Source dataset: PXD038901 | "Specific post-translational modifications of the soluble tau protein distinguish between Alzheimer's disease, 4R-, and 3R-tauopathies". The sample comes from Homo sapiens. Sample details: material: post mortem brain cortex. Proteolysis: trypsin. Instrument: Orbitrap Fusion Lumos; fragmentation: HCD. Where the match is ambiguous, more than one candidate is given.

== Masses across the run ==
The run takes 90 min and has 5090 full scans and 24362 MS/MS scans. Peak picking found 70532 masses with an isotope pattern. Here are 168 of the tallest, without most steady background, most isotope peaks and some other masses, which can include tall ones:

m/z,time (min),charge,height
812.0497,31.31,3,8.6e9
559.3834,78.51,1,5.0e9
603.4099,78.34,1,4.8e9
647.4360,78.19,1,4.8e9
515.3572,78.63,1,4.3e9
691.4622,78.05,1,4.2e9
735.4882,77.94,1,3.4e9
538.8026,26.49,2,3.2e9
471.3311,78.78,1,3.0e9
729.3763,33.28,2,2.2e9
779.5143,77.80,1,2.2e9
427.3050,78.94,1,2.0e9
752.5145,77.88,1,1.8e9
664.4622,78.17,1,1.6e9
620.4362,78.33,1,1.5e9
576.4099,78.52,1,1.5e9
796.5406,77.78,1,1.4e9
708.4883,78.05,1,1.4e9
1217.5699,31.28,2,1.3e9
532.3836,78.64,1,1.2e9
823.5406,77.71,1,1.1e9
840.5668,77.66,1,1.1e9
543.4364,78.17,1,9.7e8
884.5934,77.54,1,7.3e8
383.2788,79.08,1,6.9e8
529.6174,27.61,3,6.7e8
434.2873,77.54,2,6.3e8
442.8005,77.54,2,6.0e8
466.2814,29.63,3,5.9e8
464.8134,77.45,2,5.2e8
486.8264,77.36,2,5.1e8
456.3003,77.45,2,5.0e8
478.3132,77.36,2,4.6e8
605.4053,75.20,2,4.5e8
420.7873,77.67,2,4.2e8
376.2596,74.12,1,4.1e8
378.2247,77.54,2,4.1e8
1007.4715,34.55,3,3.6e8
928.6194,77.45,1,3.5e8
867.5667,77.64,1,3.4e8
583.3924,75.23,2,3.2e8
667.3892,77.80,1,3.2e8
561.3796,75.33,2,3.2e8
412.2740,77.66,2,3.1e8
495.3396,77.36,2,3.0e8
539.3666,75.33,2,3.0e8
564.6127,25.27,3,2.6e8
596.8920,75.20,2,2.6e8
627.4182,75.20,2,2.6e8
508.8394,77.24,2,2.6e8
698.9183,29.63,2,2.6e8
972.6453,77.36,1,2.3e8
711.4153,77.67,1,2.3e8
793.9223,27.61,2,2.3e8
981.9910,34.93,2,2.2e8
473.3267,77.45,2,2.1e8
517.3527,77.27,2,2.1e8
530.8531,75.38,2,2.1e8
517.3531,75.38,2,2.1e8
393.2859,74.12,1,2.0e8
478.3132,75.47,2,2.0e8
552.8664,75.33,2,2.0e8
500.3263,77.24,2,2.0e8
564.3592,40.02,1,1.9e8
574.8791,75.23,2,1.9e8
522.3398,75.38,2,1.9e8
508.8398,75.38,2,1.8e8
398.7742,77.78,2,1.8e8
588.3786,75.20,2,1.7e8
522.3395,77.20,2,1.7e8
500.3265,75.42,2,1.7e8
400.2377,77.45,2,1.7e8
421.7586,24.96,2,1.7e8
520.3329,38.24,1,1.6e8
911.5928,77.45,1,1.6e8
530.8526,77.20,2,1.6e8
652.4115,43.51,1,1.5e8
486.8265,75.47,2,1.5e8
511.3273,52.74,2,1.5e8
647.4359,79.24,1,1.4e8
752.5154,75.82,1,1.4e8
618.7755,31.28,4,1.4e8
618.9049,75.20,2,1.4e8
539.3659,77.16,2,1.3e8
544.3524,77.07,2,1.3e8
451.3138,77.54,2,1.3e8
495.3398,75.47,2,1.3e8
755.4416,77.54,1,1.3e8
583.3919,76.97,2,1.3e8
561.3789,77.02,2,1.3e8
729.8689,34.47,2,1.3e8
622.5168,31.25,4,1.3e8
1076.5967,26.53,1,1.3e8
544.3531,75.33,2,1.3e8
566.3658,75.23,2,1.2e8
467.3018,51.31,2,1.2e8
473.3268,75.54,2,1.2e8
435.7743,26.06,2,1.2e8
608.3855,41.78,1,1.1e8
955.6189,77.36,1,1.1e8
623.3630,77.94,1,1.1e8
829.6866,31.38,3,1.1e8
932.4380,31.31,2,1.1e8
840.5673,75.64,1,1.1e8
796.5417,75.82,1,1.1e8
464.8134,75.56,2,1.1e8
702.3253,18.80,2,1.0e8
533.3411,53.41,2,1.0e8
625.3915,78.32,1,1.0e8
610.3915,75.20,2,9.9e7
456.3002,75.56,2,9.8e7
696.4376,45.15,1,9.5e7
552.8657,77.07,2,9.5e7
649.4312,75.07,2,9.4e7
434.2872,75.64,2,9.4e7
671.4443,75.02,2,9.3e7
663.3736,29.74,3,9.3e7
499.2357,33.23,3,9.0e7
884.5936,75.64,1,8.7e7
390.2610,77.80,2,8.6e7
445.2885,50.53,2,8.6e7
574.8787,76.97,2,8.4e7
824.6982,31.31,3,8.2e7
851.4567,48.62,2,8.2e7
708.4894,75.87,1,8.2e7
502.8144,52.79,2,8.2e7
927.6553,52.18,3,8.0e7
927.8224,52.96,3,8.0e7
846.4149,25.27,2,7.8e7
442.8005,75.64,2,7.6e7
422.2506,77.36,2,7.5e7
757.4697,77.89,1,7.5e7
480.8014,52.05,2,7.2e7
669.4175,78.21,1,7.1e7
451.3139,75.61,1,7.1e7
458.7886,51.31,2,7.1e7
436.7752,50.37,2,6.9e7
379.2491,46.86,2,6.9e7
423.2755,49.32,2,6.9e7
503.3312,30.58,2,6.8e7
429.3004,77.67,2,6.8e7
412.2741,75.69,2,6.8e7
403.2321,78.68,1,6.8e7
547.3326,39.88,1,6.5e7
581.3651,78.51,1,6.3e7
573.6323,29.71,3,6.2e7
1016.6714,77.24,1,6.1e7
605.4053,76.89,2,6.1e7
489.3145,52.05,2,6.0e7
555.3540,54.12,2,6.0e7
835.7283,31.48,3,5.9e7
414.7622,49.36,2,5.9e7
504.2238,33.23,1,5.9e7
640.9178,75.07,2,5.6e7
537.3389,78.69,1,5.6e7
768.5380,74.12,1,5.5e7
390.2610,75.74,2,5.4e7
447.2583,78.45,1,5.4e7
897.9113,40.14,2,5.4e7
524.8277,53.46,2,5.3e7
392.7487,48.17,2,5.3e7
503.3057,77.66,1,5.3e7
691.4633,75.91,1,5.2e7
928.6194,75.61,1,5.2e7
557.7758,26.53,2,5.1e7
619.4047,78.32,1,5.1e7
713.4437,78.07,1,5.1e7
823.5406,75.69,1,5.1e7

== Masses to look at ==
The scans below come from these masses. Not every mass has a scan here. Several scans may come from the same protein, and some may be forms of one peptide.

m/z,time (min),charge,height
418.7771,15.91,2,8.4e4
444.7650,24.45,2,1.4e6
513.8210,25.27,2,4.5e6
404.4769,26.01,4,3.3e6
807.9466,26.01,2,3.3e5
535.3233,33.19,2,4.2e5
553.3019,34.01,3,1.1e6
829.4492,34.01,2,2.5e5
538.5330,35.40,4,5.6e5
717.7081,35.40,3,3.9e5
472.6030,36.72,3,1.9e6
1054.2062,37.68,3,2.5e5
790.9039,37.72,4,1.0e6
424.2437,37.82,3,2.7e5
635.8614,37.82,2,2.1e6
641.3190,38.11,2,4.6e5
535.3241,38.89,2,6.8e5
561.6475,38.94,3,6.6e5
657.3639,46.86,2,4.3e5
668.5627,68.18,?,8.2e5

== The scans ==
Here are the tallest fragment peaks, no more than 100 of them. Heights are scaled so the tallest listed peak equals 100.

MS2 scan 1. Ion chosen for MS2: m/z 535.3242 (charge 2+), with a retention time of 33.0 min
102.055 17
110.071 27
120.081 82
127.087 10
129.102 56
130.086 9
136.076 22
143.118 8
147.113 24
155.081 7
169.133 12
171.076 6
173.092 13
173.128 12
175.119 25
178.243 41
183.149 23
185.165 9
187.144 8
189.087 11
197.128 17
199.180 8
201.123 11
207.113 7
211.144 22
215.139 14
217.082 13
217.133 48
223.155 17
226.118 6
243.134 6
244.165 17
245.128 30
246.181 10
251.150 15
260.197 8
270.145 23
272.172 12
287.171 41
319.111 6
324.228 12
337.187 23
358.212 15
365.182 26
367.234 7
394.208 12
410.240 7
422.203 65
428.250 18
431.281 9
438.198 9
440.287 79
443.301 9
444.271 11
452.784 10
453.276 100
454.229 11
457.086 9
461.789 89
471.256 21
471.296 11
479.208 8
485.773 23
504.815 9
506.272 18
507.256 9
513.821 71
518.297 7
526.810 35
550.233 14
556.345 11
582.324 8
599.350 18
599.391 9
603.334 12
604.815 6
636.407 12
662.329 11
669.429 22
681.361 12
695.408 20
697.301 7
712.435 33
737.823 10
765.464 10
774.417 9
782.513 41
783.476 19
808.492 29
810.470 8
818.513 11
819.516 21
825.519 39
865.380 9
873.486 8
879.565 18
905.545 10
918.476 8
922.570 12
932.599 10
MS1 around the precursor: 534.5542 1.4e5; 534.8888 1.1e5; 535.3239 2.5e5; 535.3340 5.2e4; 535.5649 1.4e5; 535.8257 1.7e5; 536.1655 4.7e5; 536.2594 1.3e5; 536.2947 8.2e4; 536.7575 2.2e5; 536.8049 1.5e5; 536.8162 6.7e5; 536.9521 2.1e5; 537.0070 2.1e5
Proposed peptides: none found

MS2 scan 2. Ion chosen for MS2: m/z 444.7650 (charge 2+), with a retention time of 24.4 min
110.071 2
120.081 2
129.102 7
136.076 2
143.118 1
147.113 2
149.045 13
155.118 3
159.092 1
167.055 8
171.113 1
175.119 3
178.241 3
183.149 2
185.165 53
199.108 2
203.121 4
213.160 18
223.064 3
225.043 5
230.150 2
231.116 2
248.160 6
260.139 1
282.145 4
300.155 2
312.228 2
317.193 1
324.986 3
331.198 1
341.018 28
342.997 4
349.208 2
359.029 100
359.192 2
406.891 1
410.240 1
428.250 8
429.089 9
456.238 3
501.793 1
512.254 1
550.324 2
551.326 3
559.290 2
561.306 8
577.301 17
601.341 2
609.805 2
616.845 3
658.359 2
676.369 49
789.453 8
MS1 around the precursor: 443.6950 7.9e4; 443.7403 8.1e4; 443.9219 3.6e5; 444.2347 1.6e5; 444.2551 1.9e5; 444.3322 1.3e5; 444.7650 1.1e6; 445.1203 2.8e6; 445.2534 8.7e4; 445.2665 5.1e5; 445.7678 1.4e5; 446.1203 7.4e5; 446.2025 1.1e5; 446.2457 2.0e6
Proposed peptides:
* VIVMPTTK (99%)
From: Isoleucine--tRNA ligase, mitochondrial (IARS2, Q9NSE4)
Fragment annotation: 147.113 -> y(1)+ +K, 248.160 -> y(2)+ +T, 349.208 -> y(3)+ +T, 577.301 -> y(5)+ +MP, 676.369 -> y(6)+ +V, 789.453 -> y(7)+ +I, 213.160 -> b(2)+ +VI, 312.228 -> b(3)+ +V, 129.102 -> y(1)-H2O+, 230.150 -> y(2)-H2O+, 331.198 -> y(3)-H2O+, 428.250 -> y(4)-H2O+, 559.290 -> y(5)-H2O+, 658.359 -> y(6)-H2O+, 185.165 -> a(2)+, 171.113 -> internal PT-CO, 199.108 -> internal PT, 203.121 -> internal VM-CO, 231.116 -> internal VM, 282.145 -> internal PTT-H2O, 300.155 -> internal PTT

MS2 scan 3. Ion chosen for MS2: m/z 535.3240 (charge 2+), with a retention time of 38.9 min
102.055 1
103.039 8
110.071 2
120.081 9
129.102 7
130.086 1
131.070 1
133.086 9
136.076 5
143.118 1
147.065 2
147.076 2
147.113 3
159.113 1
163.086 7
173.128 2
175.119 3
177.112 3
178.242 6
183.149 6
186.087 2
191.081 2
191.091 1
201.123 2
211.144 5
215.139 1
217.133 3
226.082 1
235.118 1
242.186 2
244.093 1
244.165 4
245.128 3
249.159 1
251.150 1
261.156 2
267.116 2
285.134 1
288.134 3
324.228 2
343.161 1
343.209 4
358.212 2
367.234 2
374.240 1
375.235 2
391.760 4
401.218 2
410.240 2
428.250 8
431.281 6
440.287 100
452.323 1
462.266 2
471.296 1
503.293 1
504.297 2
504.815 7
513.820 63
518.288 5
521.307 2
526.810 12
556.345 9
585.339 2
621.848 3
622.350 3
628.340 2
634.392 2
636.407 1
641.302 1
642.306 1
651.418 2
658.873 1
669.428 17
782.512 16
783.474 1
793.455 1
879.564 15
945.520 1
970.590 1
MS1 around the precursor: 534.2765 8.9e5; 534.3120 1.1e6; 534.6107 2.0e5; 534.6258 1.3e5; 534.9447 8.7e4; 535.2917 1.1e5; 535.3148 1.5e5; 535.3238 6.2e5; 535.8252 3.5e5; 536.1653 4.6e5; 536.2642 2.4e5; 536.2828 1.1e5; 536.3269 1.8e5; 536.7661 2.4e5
Proposed peptides:
* (carb)-FPLLKPSPK (85%)
* something else (15%)
From: Isoleucine--tRNA ligase, mitochondrial (IARS2, Q9NSE4)
Fragment annotation: 147.113 -> y(1)+ +K, 244.165 -> y(2)+ +P, 428.250 -> y(4)+ +PS, 556.345 -> y(5)+ +K, 669.428 -> y(6)+ +L, 782.512 -> y(7)+ +L, 391.760 -> y(7)++, 879.564 -> y(8)+ +P, 440.287 -> y(8)++, 191.081 -> b(1)+ +(carb)-F, 288.134 -> b(2)+ +P, 401.218 -> b(3)+ +L, 462.266 -> b(8)++, 129.102 -> y(1)-H2O+, 130.086 -> y(1)-NH3+, 410.240 -> y(4)-H2O+, 651.418 -> y(6)-H2O+, 431.281 -> y(8)-H2O++, 163.086 -> a(1)+, 526.810 -> prec-NH3++, 183.149 -> internal PL-CO, 211.144 -> internal PL, 242.186 -> internal LK, 324.228 -> internal PLL, 452.323 -> internal PLLK, 636.407 -> internal PLLKPS, 120.081 -> imm(F)

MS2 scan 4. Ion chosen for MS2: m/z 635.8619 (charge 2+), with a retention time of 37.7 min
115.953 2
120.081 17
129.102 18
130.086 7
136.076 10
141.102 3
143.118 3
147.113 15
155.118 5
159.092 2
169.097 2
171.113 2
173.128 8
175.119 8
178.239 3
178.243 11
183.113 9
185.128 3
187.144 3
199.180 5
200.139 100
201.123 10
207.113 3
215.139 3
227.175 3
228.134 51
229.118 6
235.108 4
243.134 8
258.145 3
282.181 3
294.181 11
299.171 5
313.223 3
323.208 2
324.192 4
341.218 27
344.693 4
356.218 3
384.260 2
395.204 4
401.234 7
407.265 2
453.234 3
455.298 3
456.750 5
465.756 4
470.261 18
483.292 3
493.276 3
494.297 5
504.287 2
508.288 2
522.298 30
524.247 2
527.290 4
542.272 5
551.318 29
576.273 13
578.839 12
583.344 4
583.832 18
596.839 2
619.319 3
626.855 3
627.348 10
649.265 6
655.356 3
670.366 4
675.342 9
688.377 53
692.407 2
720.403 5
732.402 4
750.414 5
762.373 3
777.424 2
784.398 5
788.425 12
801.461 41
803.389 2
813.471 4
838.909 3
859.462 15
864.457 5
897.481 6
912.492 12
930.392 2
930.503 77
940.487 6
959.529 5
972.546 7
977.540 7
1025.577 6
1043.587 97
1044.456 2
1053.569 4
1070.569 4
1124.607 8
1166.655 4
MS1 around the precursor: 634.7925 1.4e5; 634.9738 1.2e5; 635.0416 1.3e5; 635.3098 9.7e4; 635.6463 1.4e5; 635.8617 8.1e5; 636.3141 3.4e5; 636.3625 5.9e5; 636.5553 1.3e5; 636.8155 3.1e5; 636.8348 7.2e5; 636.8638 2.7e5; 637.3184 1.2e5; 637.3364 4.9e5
Proposed peptides:
* NLLEIHGSLFK (99%)
From: NAD-dependent protein deacylase sirtuin-5, mitochondrial (SIRT5, Q9NXA8)
Fragment annotation: 147.113 -> y(1)+ +K, 294.181 -> y(2)+ +F, 407.265 -> y(3)+ +L, 494.297 -> y(4)+ +S, 551.318 -> y(5)+ +G, 688.377 -> y(6)+ +H, 344.693 -> y(6)++, 801.461 -> y(7)+ +I, 401.234 -> y(7)++, 930.503 -> y(8)+ +E, 465.756 -> y(8)++, 1043.587 -> y(9)+ +L, 522.298 -> y(9)++, 578.839 -> y(10)++ +L, 228.134 -> b(2)+ +NL, 341.218 -> b(3)+ +L, 470.261 -> b(4)+ +E, 583.344 -> b(5)+ +I, 720.403 -> b(6)+ +H, 777.424 -> b(7)+ +G, 864.457 -> b(8)+ +S, 977.540 -> b(9)+ +L, 1124.607 -> b(10)+ +F, 129.102 -> y(1)-H2O+, 130.086 -> y(1)-NH3+, 670.366 -> y(6)-H2O+, 912.492 -> y(8)-H2O+, 456.750 -> y(8)-H2O++, 1025.577 -> y(9)-H2O+, 323.208 -> b(3)-H2O+, 324.192 -> b(3)-NH3+, 453.234 -> b(4)-NH3+, 959.529 -> b(9)-H2O+, 200.139 -> a(2)+, 313.223 -> a(3)+, 692.407 -> a(6)+, 626.855 -> prec-H2O++, 627.348 -> prec-NH3++, 173.128 -> internal SL-CO, 183.113 -> internal SL-H2O, 199.180 -> internal LL-CO, 201.123 -> internal SL, 215.139 -> internal LE-CO, 227.175 -> internal LL, 243.134 -> internal LE, 258.145 -> internal GSL, 356.218 -> internal LLE, 395.204 -> internal IHGS, 493.276 -> internal LEIH, 120.081 -> imm(F)

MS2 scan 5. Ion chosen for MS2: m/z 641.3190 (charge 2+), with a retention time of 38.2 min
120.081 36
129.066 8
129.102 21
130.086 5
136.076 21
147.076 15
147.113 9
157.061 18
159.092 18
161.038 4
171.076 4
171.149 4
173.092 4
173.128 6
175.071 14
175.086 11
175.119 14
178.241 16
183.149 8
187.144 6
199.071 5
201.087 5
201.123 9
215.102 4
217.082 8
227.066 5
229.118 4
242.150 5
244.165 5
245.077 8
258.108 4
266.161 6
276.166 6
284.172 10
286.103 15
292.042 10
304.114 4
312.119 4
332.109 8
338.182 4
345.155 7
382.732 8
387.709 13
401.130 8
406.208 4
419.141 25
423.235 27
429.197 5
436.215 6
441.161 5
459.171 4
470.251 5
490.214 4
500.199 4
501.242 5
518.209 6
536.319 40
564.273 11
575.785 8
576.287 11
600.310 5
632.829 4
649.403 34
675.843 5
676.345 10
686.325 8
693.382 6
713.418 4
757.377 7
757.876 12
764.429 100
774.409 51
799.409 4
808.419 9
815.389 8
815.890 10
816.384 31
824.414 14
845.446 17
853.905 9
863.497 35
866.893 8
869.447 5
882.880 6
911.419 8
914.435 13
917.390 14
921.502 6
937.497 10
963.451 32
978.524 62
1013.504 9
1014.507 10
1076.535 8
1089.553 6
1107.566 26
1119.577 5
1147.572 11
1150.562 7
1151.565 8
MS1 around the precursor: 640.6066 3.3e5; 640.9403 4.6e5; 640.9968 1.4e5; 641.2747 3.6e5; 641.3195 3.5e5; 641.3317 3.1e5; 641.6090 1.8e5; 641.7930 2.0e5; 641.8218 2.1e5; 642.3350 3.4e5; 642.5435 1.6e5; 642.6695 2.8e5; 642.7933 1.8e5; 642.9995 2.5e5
Proposed peptides:
* SSEDVDIIFTR (99%)
From: Rap guanine nucleotide exchange factor 4 (RAPGEF4, Q8WZA2)
Fragment annotation: 175.119 -> y(1)+ +R, 276.166 -> y(2)+ +T, 423.235 -> y(3)+ +F, 536.319 -> y(4)+ +I, 649.403 -> y(5)+ +I, 764.429 -> y(6)+ +D, 863.497 -> y(7)+ +V, 978.524 -> y(8)+ +D, 1107.566 -> y(9)+ +E, 175.071 -> b(2)+ +SS, 304.114 -> b(3)+ +E, 419.141 -> b(4)+ +D, 518.209 -> b(5)+ +V, 406.208 -> y(3)-NH3+, 1089.553 -> y(9)-H2O+, 157.061 -> b(2)-H2O+, 286.103 -> b(3)-H2O+, 401.130 -> b(4)-H2O+, 500.199 -> b(5)-H2O+, 147.076 -> a(2)+, 490.214 -> a(5)+, 199.071 -> internal SE-H2O, 201.123 -> internal DI-CO, 215.102 -> internal DV, 217.082 -> internal SE, 227.066 -> internal ED-H2O, 229.118 -> internal DI, 245.077 -> internal ED, 332.109 -> internal SED, 459.171 -> internal EDVD, 120.081 -> imm(F)

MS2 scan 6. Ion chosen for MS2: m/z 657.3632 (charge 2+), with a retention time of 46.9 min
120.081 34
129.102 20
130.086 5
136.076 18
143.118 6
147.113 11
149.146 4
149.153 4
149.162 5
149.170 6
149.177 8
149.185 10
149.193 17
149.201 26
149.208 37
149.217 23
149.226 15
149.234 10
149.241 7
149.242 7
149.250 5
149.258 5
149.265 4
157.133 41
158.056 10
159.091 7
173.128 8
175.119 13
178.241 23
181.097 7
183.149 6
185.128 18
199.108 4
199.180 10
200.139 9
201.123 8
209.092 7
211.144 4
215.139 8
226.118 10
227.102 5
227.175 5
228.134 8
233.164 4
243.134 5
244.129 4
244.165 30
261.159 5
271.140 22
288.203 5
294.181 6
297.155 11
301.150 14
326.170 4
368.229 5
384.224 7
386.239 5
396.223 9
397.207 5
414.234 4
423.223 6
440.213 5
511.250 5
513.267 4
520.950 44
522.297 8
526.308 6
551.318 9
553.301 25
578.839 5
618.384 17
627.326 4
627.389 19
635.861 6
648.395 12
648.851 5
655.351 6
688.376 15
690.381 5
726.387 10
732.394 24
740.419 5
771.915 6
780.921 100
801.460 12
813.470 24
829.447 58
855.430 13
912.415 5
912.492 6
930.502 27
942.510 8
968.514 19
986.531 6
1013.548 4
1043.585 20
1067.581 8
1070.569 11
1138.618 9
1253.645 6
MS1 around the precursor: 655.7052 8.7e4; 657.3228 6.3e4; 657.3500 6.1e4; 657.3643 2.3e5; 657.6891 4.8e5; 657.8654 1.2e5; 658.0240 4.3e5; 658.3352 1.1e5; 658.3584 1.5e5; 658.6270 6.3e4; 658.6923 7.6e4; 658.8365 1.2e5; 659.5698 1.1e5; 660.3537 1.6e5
Relative to scan 4, the neutral mass is about 43.00 Da heavier. Recurring here: that scan's y(2)+, y(5)+, y(6)+, y(7)+, y(8)+, y(9)+, y(9)++ and y(10)++. Shifted by that mass: scan 4's b(2)+ to 271.140, b(3)+ to 384.224, b(4)+ to 513.267.
Proposed peptides:
* (carb)-NLLEIHGSLFK (85%)
* something else (15%)
From: NAD-dependent protein deacylase sirtuin-5, mitochondrial (SIRT5, Q9NXA8)
Fragment annotation: 147.113 -> y(1)+ +K, 294.181 -> y(2)+ +F, 551.318 -> y(5)+ +GSL, 688.376 -> y(6)+ +H, 801.460 -> y(7)+ +I, 930.502 -> y(8)+ +E, 1043.585 -> y(9)+ +L, 522.297 -> y(9)++, 578.839 -> y(10)++ +L, 158.056 -> b(1)+ +(carb)-N, 271.140 -> b(2)+ +L, 384.224 -> b(3)+ +L, 513.267 -> b(4)+ +E, 129.102 -> y(1)-H2O+, 130.086 -> y(1)-NH3+, 912.492 -> y(8)-H2O+, 648.851 -> prec-NH3++, 120.081 -> imm(F)

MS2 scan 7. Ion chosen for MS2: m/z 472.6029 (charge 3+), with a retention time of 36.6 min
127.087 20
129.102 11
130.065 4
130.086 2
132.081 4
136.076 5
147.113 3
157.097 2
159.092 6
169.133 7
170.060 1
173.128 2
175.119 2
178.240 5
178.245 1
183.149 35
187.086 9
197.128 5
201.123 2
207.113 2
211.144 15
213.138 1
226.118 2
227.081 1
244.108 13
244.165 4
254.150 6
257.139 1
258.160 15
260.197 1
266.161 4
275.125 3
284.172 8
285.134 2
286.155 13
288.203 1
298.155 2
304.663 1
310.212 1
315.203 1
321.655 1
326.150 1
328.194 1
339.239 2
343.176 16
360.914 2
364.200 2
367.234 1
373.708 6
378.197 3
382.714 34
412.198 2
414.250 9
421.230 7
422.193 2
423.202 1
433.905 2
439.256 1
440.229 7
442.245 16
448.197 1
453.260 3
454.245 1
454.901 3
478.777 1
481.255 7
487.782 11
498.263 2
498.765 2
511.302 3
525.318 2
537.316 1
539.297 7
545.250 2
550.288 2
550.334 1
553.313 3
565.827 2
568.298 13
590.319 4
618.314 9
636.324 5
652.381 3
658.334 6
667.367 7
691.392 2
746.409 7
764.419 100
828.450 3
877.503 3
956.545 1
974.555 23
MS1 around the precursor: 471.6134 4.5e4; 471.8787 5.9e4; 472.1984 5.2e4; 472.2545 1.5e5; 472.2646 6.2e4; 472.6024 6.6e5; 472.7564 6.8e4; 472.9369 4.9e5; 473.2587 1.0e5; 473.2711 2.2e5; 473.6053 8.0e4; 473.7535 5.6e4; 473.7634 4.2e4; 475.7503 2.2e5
Proposed peptides:
* VWGVPIPVFHHK (99%)
From: Isoleucine--tRNA ligase, mitochondrial (IARS2, Q9NSE4)
Fragment annotation: 147.113 -> y(1)+ +K, 284.172 -> y(2)+ +H, 421.230 -> y(3)+ +H, 568.298 -> y(4)+ +F, 667.367 -> y(5)+ +V, 764.419 -> y(6)+ +P, 382.714 -> y(6)++, 877.503 -> y(7)+ +I, 439.256 -> y(7)++, 974.555 -> y(8)+ +P, 487.782 -> y(8)++, 537.316 -> y(9)++ +V, 565.827 -> y(10)++ +G, 286.155 -> b(2)+ +VW, 343.176 -> b(3)+ +G, 442.245 -> b(4)+ +V, 539.297 -> b(5)+ +P, 652.381 -> b(6)+ +I, 129.102 -> y(1)-H2O+, 130.086 -> y(1)-NH3+, 266.161 -> y(2)-H2O+, 550.288 -> y(4)-H2O+, 258.160 -> a(2)+, 414.250 -> a(4)+, 511.302 -> a(5)+, 157.097 -> internal GV, 169.133 -> internal VP-CO, 183.149 -> internal PI-CO, 197.128 -> internal VP, 211.144 -> internal PI, 244.108 -> internal WG, 254.150 -> internal GVP, 257.139 -> internal FH-CO, 275.125 -> internal HH, 285.134 -> internal FH, 310.212 -> internal VPI, 367.234 -> internal GVPI, 422.193 -> internal FHH, 440.229 -> internal WGVP, 481.255 -> internal PVFH, 618.314 -> internal PVFHH, 691.392 -> internal PIPVFH, 159.092 -> imm(W)

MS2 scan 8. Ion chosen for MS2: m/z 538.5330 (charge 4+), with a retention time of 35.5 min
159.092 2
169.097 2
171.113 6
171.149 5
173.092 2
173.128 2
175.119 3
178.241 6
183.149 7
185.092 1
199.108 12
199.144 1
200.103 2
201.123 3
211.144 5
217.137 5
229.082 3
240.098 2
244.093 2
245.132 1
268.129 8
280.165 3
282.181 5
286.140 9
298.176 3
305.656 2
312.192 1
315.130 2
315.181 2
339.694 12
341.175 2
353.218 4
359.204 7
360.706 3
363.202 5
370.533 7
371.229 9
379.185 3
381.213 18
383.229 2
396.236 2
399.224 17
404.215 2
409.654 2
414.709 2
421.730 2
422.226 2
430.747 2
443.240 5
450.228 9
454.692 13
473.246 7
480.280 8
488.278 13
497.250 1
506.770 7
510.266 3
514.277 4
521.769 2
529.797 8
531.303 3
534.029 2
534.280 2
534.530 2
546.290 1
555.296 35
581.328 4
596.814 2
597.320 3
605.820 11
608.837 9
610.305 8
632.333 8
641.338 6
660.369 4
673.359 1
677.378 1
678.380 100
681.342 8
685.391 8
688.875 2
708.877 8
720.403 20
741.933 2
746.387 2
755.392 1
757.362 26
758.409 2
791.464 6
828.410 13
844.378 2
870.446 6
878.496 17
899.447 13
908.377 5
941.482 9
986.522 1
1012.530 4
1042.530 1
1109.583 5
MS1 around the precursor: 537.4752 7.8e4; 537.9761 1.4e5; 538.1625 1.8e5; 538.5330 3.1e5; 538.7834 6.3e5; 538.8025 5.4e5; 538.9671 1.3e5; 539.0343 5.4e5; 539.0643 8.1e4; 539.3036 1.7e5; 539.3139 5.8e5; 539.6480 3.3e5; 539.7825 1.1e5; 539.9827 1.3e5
Proposed peptides:
* KWQAQDLATPLAFAHNPSR (99%)
From: NAD-dependent protein deacylase sirtuin-5, mitochondrial (SIRT5, Q9NXA8)
Fragment annotation: 175.119 -> y(1)+ +R, 359.204 -> y(3)+ +PS, 473.246 -> y(4)+ +N, 610.305 -> y(5)+ +H, 305.656 -> y(5)++, 681.342 -> y(6)+ +A, 341.175 -> y(6)++, 828.410 -> y(7)+ +F, 414.709 -> y(7)++, 899.447 -> y(8)+ +A, 450.228 -> y(8)++, 1012.530 -> y(9)+ +L, 506.770 -> y(9)++, 1109.583 -> y(10)+ +P, 555.296 -> y(10)++, 370.533 -> y(10)+++, 605.820 -> y(11)++ +T, 404.215 -> y(11)+++, 641.338 -> y(12)++ +A, 755.392 -> y(14)++ +DL, 315.181 -> b(2)+ +KW, 443.240 -> b(3)+ +Q, 514.277 -> b(4)+ +A, 757.362 -> b(6)+ +QD, 379.185 -> b(6)++, 870.446 -> b(7)+ +L, 941.482 -> b(8)+ +A, 1042.530 -> b(9)+ +T, 521.769 -> b(9)++, 546.290 -> y(10)-H2O++, 596.814 -> y(11)-H2O++, 632.333 -> y(12)-H2O++, 688.875 -> y(13)-H2O++, 746.387 -> y(14)-H2O++, 497.250 -> b(4)-NH3+, 534.029 -> prec-H2O++++, 534.280 -> prec-NH3++++, 282.181 -> internal PLA, 312.192 -> internal TPL, 315.130 -> internal AQD, 383.229 -> internal LATP, 159.092 -> imm(W), 534.530 -> prec-NH3++++ M+1

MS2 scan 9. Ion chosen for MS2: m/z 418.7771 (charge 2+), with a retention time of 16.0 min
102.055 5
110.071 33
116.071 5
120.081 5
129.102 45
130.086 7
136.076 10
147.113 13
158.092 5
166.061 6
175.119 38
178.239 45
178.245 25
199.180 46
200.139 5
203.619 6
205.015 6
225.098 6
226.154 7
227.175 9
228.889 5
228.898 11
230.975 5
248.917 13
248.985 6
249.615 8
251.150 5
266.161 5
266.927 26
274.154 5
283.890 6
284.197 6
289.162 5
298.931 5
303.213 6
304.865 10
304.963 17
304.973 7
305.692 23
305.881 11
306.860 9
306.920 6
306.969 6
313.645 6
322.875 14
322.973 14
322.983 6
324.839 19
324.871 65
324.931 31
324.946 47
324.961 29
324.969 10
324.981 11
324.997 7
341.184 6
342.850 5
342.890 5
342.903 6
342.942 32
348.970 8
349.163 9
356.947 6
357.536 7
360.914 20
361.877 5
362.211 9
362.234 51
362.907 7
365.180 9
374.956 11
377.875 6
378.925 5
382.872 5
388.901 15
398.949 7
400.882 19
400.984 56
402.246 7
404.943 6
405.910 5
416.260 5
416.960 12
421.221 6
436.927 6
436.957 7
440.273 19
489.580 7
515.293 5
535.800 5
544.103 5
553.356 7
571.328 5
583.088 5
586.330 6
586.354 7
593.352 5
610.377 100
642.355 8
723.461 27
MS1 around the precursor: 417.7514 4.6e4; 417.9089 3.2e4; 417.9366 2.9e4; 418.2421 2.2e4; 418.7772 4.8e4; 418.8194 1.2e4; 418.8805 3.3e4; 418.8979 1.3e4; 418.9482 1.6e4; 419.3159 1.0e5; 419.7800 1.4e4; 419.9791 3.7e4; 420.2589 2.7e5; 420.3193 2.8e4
Proposed peptides:
* ILGIHKR (98%)
From: Protein PALS2 (PALS2, Q9NZW5)
Fragment annotation: 175.119 -> y(1)+ +R, 303.213 -> y(2)+ +K, 440.273 -> y(3)+ +H, 553.356 -> y(4)+ +I, 610.377 -> y(5)+ +G, 305.692 -> y(5)++, 723.461 -> y(6)+ +L, 362.234 -> y(6)++, 227.175 -> b(2)+ +IL, 284.197 -> b(3)+ +G, 158.092 -> y(1)-NH3+, 593.352 -> y(5)-NH3+, 199.180 -> a(2)+, 110.071 -> imm(H)

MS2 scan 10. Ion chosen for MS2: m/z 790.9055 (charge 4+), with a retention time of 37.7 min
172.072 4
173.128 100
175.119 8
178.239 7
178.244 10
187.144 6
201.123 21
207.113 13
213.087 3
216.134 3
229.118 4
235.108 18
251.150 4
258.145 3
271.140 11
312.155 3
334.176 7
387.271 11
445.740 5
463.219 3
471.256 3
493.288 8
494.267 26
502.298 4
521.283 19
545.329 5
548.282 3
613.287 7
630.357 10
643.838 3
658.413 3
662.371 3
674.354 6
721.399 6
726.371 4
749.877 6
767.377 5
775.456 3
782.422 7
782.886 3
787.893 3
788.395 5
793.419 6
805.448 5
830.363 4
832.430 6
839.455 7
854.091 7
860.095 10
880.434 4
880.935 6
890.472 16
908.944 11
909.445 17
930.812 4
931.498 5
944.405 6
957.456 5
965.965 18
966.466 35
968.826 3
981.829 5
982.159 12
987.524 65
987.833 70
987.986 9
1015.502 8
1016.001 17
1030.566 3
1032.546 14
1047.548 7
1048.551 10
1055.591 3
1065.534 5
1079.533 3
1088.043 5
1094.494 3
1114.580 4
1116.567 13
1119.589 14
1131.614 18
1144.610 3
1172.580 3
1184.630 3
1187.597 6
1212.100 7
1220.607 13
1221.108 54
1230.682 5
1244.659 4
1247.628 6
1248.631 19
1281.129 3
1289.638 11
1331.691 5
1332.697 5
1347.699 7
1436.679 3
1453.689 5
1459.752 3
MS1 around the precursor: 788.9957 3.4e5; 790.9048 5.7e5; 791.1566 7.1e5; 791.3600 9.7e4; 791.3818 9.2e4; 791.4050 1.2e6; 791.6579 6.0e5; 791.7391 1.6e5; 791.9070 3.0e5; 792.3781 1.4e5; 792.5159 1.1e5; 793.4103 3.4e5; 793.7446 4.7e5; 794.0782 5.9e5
Proposed peptides:
* SLGNVIHPDVVVNGGQDQSKEPPYGADVLR (99%)
From: Isoleucine--tRNA ligase, mitochondrial (IARS2, Q9NSE4)
Fragment annotation: 175.119 -> y(1)+ +R, 387.271 -> y(3)+ +VL, 502.298 -> y(4)+ +D, 630.357 -> y(6)+ +GA, 793.419 -> y(7)+ +Y, 890.472 -> y(8)+ +P, 445.740 -> y(8)++, 987.524 -> y(9)+ +P, 494.267 -> y(9)++, 1116.567 -> y(10)+ +E, 1244.659 -> y(11)+ +K, 1331.691 -> y(12)+ +S, 1459.752 -> y(13)+ +Q, 787.893 -> y(14)++ +D, 880.434 -> y(16)++ +GQ, 908.944 -> y(17)++ +G, 965.965 -> y(18)++ +N, 1015.502 -> y(19)++ +V, 1220.607 -> y(23)++, 201.123 -> b(2)+ +SL, 258.145 -> b(3)+ +G, 471.256 -> b(5)+ +NV, 721.399 -> b(7)+ +IH, 1032.546 -> b(10)+ +PDV, 1131.614 -> b(11)+ +V, 1230.682 -> b(12)+ +V, 957.456 -> y(18)-NH3++, 1212.100 -> y(23)-NH3++, 173.128 -> a(2)+, 172.072 -> internal GN, 213.087 -> internal PD, 216.134 -> internal SK, 251.150 -> internal IH, 271.140 -> internal GNV, 312.155 -> internal PDV, 788.395 -> y(14)++ M+1, 880.935 -> y(16)++ M+1, 909.445 -> y(17)++ M+1, 966.466 -> y(18)++ M+1, 1016.001 -> y(19)++ M+1, 1332.697 -> y(12)+ M+1
Apparently also in the isolation window: AYVEANQM(ox)LGDLIK (2+), giving 235.108 -> b(2)+, 334.176 -> b(3)+, 463.219 -> b(4)+, 545.329 -> y(5)+, 658.413 -> y(6)+, 805.448 -> y(7)+, 1047.548 -> y(9)+, 1247.628 -> y(11)+

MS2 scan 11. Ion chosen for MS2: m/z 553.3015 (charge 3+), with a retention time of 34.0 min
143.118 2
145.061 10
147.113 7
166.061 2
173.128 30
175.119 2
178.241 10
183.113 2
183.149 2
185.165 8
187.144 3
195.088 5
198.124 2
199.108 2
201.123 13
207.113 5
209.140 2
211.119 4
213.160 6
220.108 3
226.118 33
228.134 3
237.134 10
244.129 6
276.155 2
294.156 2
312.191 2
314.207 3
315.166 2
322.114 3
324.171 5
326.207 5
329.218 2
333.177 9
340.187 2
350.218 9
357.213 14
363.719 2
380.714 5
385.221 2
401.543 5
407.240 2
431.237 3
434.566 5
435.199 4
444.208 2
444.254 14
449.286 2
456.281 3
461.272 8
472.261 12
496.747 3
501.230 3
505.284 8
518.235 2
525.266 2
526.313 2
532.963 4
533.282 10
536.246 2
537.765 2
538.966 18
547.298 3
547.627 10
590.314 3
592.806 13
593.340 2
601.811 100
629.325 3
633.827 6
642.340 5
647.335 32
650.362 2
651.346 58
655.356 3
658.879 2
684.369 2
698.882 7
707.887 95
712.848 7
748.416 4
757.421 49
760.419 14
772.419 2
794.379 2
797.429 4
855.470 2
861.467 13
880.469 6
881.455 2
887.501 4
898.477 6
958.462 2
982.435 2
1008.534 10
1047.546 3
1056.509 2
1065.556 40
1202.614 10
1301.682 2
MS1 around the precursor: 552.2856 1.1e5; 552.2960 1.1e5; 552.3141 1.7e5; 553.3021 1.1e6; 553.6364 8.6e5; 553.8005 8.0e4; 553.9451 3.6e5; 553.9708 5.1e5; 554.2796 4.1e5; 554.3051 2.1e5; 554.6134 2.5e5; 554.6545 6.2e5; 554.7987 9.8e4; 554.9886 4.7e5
Proposed peptides:
* (carb)-TVIVHGFTLGEKGEK (85%)
* something else (15%)
From: Isoleucine--tRNA ligase, mitochondrial (IARS2, Q9NSE4)
Fragment annotation: 147.113 -> y(1)+ +K, 276.155 -> y(2)+ +E, 333.177 -> y(3)+ +G, 461.272 -> y(4)+ +K, 590.314 -> y(5)+ +E, 647.335 -> y(6)+ +G, 324.171 -> y(6)++, 760.419 -> y(7)+ +L, 380.714 -> y(7)++, 861.467 -> y(8)+ +T, 431.237 -> y(8)++, 1008.534 -> y(9)+ +F, 1065.556 -> y(10)+ +G, 533.282 -> y(10)++, 1202.614 -> y(11)+ +H, 601.811 -> y(11)++, 1301.682 -> y(12)+ +V, 651.346 -> y(12)++, 434.566 -> y(12)+++, 707.887 -> y(13)++ +I, 472.261 -> y(13)+++, 757.421 -> y(14)++ +V, 505.284 -> y(14)+++, 145.061 -> b(1)+ +(carb)-T, 244.129 -> b(2)+ +V, 357.213 -> b(3)+ +I, 456.281 -> b(4)+ +V, 593.340 -> b(5)+ +H, 650.362 -> b(6)+ +G, 797.429 -> b(7)+ +F, 898.477 -> b(8)+ +T, 315.166 -> y(3)-H2O+, 629.325 -> y(6)-H2O+, 1047.546 -> y(10)-H2O+, 592.806 -> y(11)-H2O++, 642.340 -> y(12)-H2O++, 698.882 -> y(13)-H2O++, 748.416 -> y(14)-H2O++, 226.118 -> b(2)-H2O+, 880.469 -> b(8)-H2O+, 329.218 -> a(3)+, 547.298 -> prec-H2O+++, 547.627 -> prec-NH3+++, 185.165 -> internal VI-CO, 195.088 -> internal HG, 209.140 -> internal VH-CO, 213.160 -> internal VI, 237.134 -> internal VH, 294.156 -> internal VHG, 350.218 -> internal IVH, 407.240 -> internal IVHG, 444.208 -> internal EKGE, 449.286 -> internal VIVH

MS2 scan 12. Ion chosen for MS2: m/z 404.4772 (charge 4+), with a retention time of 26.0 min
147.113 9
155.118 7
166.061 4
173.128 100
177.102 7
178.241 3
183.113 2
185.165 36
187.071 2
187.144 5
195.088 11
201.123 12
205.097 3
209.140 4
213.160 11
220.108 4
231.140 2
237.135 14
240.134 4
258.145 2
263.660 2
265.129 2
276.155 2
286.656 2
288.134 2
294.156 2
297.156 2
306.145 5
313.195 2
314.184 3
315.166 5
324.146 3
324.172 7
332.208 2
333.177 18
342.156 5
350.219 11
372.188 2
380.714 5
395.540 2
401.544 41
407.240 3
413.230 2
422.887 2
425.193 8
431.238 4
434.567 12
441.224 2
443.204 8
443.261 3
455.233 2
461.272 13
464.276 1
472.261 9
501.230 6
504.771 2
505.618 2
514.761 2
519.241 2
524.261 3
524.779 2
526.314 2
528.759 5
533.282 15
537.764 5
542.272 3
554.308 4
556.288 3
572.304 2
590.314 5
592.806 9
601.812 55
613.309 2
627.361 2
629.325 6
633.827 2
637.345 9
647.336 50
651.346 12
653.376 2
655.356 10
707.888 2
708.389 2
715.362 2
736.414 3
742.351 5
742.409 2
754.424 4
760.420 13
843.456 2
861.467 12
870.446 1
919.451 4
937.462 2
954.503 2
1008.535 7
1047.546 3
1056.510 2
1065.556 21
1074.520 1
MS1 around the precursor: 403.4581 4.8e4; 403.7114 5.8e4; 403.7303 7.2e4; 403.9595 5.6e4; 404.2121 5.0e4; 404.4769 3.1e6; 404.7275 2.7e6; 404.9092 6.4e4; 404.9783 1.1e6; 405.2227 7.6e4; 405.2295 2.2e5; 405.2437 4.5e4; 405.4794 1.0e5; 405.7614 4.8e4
Relative to scan 11, the neutral mass is about 43.00 Da lighter. The peaks in common include that scan's y(9)+, y(10)+, y(10)++, y(11)++, y(12)++, y(12)+++, y(13)++ and y(13)+++. Moved by the same mass: scan 11's b(2)+ to 201.123, b(7)+ to 754.424.
Proposed peptides:
* TVIVHGFTLGEKGEK (99%)
From: Isoleucine--tRNA ligase, mitochondrial (IARS2, Q9NSE4)
Fragment annotation: 147.113 -> y(1)+ +K, 276.155 -> y(2)+ +E, 333.177 -> y(3)+ +G, 461.272 -> y(4)+ +K, 231.140 -> y(4)++, 590.314 -> y(5)+ +E, 647.336 -> y(6)+ +G, 324.172 -> y(6)++, 760.420 -> y(7)+ +L, 380.714 -> y(7)++, 861.467 -> y(8)+ +T, 431.238 -> y(8)++, 1008.535 -> y(9)+ +F, 504.771 -> y(9)++, 1065.556 -> y(10)+ +G, 533.282 -> y(10)++, 601.812 -> y(11)++ +H, 401.544 -> y(11)+++, 651.346 -> y(12)++ +V, 434.567 -> y(12)+++, 707.888 -> y(13)++ +I, 472.261 -> y(13)+++, 201.123 -> b(2)+ +TV, 754.424 -> b(7)+, 258.145 -> y(2)-H2O+, 315.166 -> y(3)-H2O+, 443.261 -> y(4)-H2O+, 572.304 -> y(5)-H2O+, 286.656 -> y(5)-H2O++, 629.325 -> y(6)-H2O+, 742.409 -> y(7)-H2O+, 843.456 -> y(8)-H2O+, 1047.546 -> y(10)-H2O+, 592.806 -> y(11)-H2O++, 183.113 -> b(2)-H2O+, 736.414 -> b(7)-H2O+, 173.128 -> a(2)+, 177.102 -> internal GF-CO, 185.165 -> internal VI-CO, 187.071 -> internal GE, 195.088 -> internal HG, 205.097 -> internal GF, 209.140 -> internal VH-CO, 213.160 -> internal VI, 237.135 -> internal VH, 288.134 -> internal GFT-H2O, 294.156 -> internal VHG, 306.145 -> internal GFT, 342.156 -> internal HGF, 350.219 -> internal IVH, 372.188 -> internal GEKG, 407.240 -> internal IVHG, 441.224 -> internal VHGF, 443.204 -> internal HGFT, 708.389 -> y(13)++ M+1

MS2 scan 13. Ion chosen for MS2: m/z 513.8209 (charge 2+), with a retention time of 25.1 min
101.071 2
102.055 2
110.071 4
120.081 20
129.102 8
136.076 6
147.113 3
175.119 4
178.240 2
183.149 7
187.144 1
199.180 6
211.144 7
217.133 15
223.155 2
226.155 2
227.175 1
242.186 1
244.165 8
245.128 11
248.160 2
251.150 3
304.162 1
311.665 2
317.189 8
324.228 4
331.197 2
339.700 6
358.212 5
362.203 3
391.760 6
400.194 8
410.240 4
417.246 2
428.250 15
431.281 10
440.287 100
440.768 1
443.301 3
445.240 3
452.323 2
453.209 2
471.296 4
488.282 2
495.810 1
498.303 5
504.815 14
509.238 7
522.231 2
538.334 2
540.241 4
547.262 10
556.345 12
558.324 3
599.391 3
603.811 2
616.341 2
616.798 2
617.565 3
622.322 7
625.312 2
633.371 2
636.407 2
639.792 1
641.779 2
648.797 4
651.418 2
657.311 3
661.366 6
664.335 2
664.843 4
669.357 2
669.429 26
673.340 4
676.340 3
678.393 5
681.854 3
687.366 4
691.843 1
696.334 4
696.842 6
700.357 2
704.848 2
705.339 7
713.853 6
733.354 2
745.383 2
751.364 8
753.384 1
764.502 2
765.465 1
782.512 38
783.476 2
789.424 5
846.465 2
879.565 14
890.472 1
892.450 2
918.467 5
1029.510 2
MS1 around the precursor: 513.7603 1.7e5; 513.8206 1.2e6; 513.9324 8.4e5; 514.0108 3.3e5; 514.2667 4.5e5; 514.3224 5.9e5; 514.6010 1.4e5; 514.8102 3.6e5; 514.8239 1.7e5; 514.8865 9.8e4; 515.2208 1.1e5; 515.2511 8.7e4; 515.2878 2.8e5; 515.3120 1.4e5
Compared with scan 3, this peptide measures about 43.01 Da lighter. Recurring here: that scan's y(2)+, y(4)+, y(5)+, y(6)+, y(7)+, y(7)++, y(8)+ and y(8)++. Shifted by that mass, divided by the ion's charge: that scan's b(2)+ to 245.128, b(3)+ to 358.212, b(8)++ to 440.768.
Proposed peptides:
* FPLLKPSPK (99%)
From: Isoleucine--tRNA ligase, mitochondrial (IARS2, Q9NSE4)
Fragment annotation: 147.113 -> y(1)+ +K, 244.165 -> y(2)+ +P, 331.197 -> y(3)+ +S, 428.250 -> y(4)+ +P, 556.345 -> y(5)+ +K, 669.429 -> y(6)+ +L, 782.512 -> y(7)+ +L, 391.760 -> y(7)++, 879.565 -> y(8)+ +P, 440.287 -> y(8)++, 245.128 -> b(2)+ +FP, 358.212 -> b(3)+ +L, 471.296 -> b(4)+ +L, 599.391 -> b(5)+ +K, 783.476 -> b(7)+ +PS, 440.768 -> b(8)++ +P, 129.102 -> y(1)-H2O+, 226.155 -> y(2)-H2O+, 410.240 -> y(4)-H2O+, 538.334 -> y(5)-H2O+, 651.418 -> y(6)-H2O+, 764.502 -> y(7)-H2O+, 431.281 -> y(8)-H2O++, 765.465 -> b(7)-H2O+, 217.133 -> a(2)+, 443.301 -> a(4)+, 504.815 -> prec-H2O++, 183.149 -> internal PL-CO, 199.180 -> internal LL-CO, 211.144 -> internal PL, 227.175 -> internal LL, 242.186 -> internal LK, 324.228 -> internal PLL, 452.323 -> internal PLLK, 636.407 -> internal PLLKPS, 120.081 -> imm(F)
Apparently also in the isolation window: HLSDSINQKHFEQAIER (4+), giving 175.119 -> y(1)+, 251.150 -> b(2)+, 304.162 -> y(2)+, 417.246 -> y(3)+, 453.209 -> b(4)+, 488.282 -> y(4)+, 540.241 -> b(5)+, 616.341 -> y(5)+, 745.383 -> y(6)+, 892.450 -> y(7)+, 1029.510 -> y(8)+

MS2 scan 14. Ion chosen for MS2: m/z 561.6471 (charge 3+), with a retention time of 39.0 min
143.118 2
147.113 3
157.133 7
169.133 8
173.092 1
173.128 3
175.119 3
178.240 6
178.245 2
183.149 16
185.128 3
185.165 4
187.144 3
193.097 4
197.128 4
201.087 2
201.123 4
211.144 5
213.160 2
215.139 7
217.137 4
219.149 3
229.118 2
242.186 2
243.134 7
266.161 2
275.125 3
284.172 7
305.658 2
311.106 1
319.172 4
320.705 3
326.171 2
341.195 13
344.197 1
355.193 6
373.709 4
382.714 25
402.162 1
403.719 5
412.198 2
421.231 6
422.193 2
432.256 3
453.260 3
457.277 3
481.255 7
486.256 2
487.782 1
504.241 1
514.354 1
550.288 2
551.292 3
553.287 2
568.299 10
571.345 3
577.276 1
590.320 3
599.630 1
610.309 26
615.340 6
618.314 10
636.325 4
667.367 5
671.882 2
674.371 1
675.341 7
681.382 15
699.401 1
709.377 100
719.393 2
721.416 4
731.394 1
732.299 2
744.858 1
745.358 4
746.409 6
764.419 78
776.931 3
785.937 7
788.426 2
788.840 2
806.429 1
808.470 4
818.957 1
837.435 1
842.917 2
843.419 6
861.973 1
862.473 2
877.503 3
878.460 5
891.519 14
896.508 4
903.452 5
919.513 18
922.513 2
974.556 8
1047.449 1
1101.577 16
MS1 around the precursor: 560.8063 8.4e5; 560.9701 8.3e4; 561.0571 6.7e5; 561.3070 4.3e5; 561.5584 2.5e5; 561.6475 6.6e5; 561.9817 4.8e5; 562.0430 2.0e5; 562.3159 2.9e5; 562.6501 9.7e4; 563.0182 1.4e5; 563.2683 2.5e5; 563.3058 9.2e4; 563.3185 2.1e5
Against scan 7, the neutral mass is about 267.13 Da heavier. The peaks in common include scan 7's y(3)+, y(4)+, y(5)+, y(6)+, y(6)++, y(7)+, y(8)+ and y(8)++. Moved by the same mass: that scan's b(2)+ to 553.287 (b(4)+ here), b(3)+ to 610.309 (b(5)+ here), b(4)+ to 709.377 (b(6)+ here), b(5)+ to 806.429 (b(7)+ here), b(6)+ to 919.513 (b(8)+ here).
Proposed peptides:
* (pyro)-QRVWGVPIPVFHHK (99%)
From: Isoleucine--tRNA ligase, mitochondrial (IARS2, Q9NSE4)
Fragment annotation: 147.113 -> y(1)+ +K, 284.172 -> y(2)+ +H, 421.231 -> y(3)+ +H, 568.299 -> y(4)+ +F, 667.367 -> y(5)+ +V, 764.419 -> y(6)+ +P, 382.714 -> y(6)++, 877.503 -> y(7)+ +I, 974.556 -> y(8)+ +P, 487.782 -> y(8)++, 553.287 -> b(4)+, 610.309 -> b(5)+ +G, 305.658 -> b(5)++, 709.377 -> b(6)+ +V, 355.193 -> b(6)++, 806.429 -> b(7)+ +P, 403.719 -> b(7)++, 919.513 -> b(8)+ +I, 266.161 -> y(2)-H2O+, 550.288 -> y(4)-H2O+, 788.426 -> b(7)-H2O+, 681.382 -> a(6)+, 891.519 -> a(8)+, 169.133 -> internal VP-CO, 183.149 -> internal PI-CO, 197.128 -> internal VP, 211.144 -> internal PI, 275.125 -> internal HH, 344.197 -> internal PVF, 422.193 -> internal FHH, 457.277 -> internal IPVF, 481.255 -> internal PVFH, 618.314 -> internal PVFHH

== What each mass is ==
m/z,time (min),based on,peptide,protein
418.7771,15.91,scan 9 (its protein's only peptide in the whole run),ILGIHKR,PALS2 (rests on one peptide)
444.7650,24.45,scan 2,VIVMPTTK,IARS2
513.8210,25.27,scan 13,FPLLKPSPK,IARS2
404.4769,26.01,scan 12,TVIVHGFTLGEKGEK,IARS2
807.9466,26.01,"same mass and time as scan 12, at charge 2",TVIVHGFTLGEKGEK,IARS2
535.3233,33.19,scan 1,unknown,-
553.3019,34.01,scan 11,(carb)-TVIVHGFTLGEKGEK,IARS2
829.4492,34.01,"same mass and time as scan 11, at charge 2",(carb)-TVIVHGFTLGEKGEK,IARS2
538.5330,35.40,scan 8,KWQAQDLATPLAFAHNPSR,SIRT5
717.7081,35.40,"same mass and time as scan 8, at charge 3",KWQAQDLATPLAFAHNPSR,SIRT5
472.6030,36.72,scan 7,VWGVPIPVFHHK,IARS2
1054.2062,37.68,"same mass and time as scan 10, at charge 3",SLGNVIHPDVVVNGGQDQSKEPPYGADVLR,IARS2
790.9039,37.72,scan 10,SLGNVIHPDVVVNGGQDQSKEPPYGADVLR,IARS2
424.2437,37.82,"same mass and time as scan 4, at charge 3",NLLEIHGSLFK,SIRT5
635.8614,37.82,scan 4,NLLEIHGSLFK,SIRT5
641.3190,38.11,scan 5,SSEDVDIIFTR,RAPGEF4
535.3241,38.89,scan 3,(carb)-FPLLKPSPK,IARS2
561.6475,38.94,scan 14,(pyro)-QRVWGVPIPVFHHK,IARS2
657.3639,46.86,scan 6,(carb)-NLLEIHGSLFK,SIRT5
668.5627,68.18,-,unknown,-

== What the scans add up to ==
- Scans 2, 3, 7, 10, 11, 12, 13 and 14: 6 peptides of Isoleucine--tRNA ligase, mitochondrial (IARS2, Q9NSE4). These scans cover residues 273-281, 525-538, 650-664, 668-697 and 977-984 of its 1012 residues.
- Scans 4, 6 and 8: 2 peptides of NAD-dependent protein deacylase sirtuin-5, mitochondrial (SIRT5, Q9NXA8). These scans cover residues 79-97 and 153-163 of its 310 residues.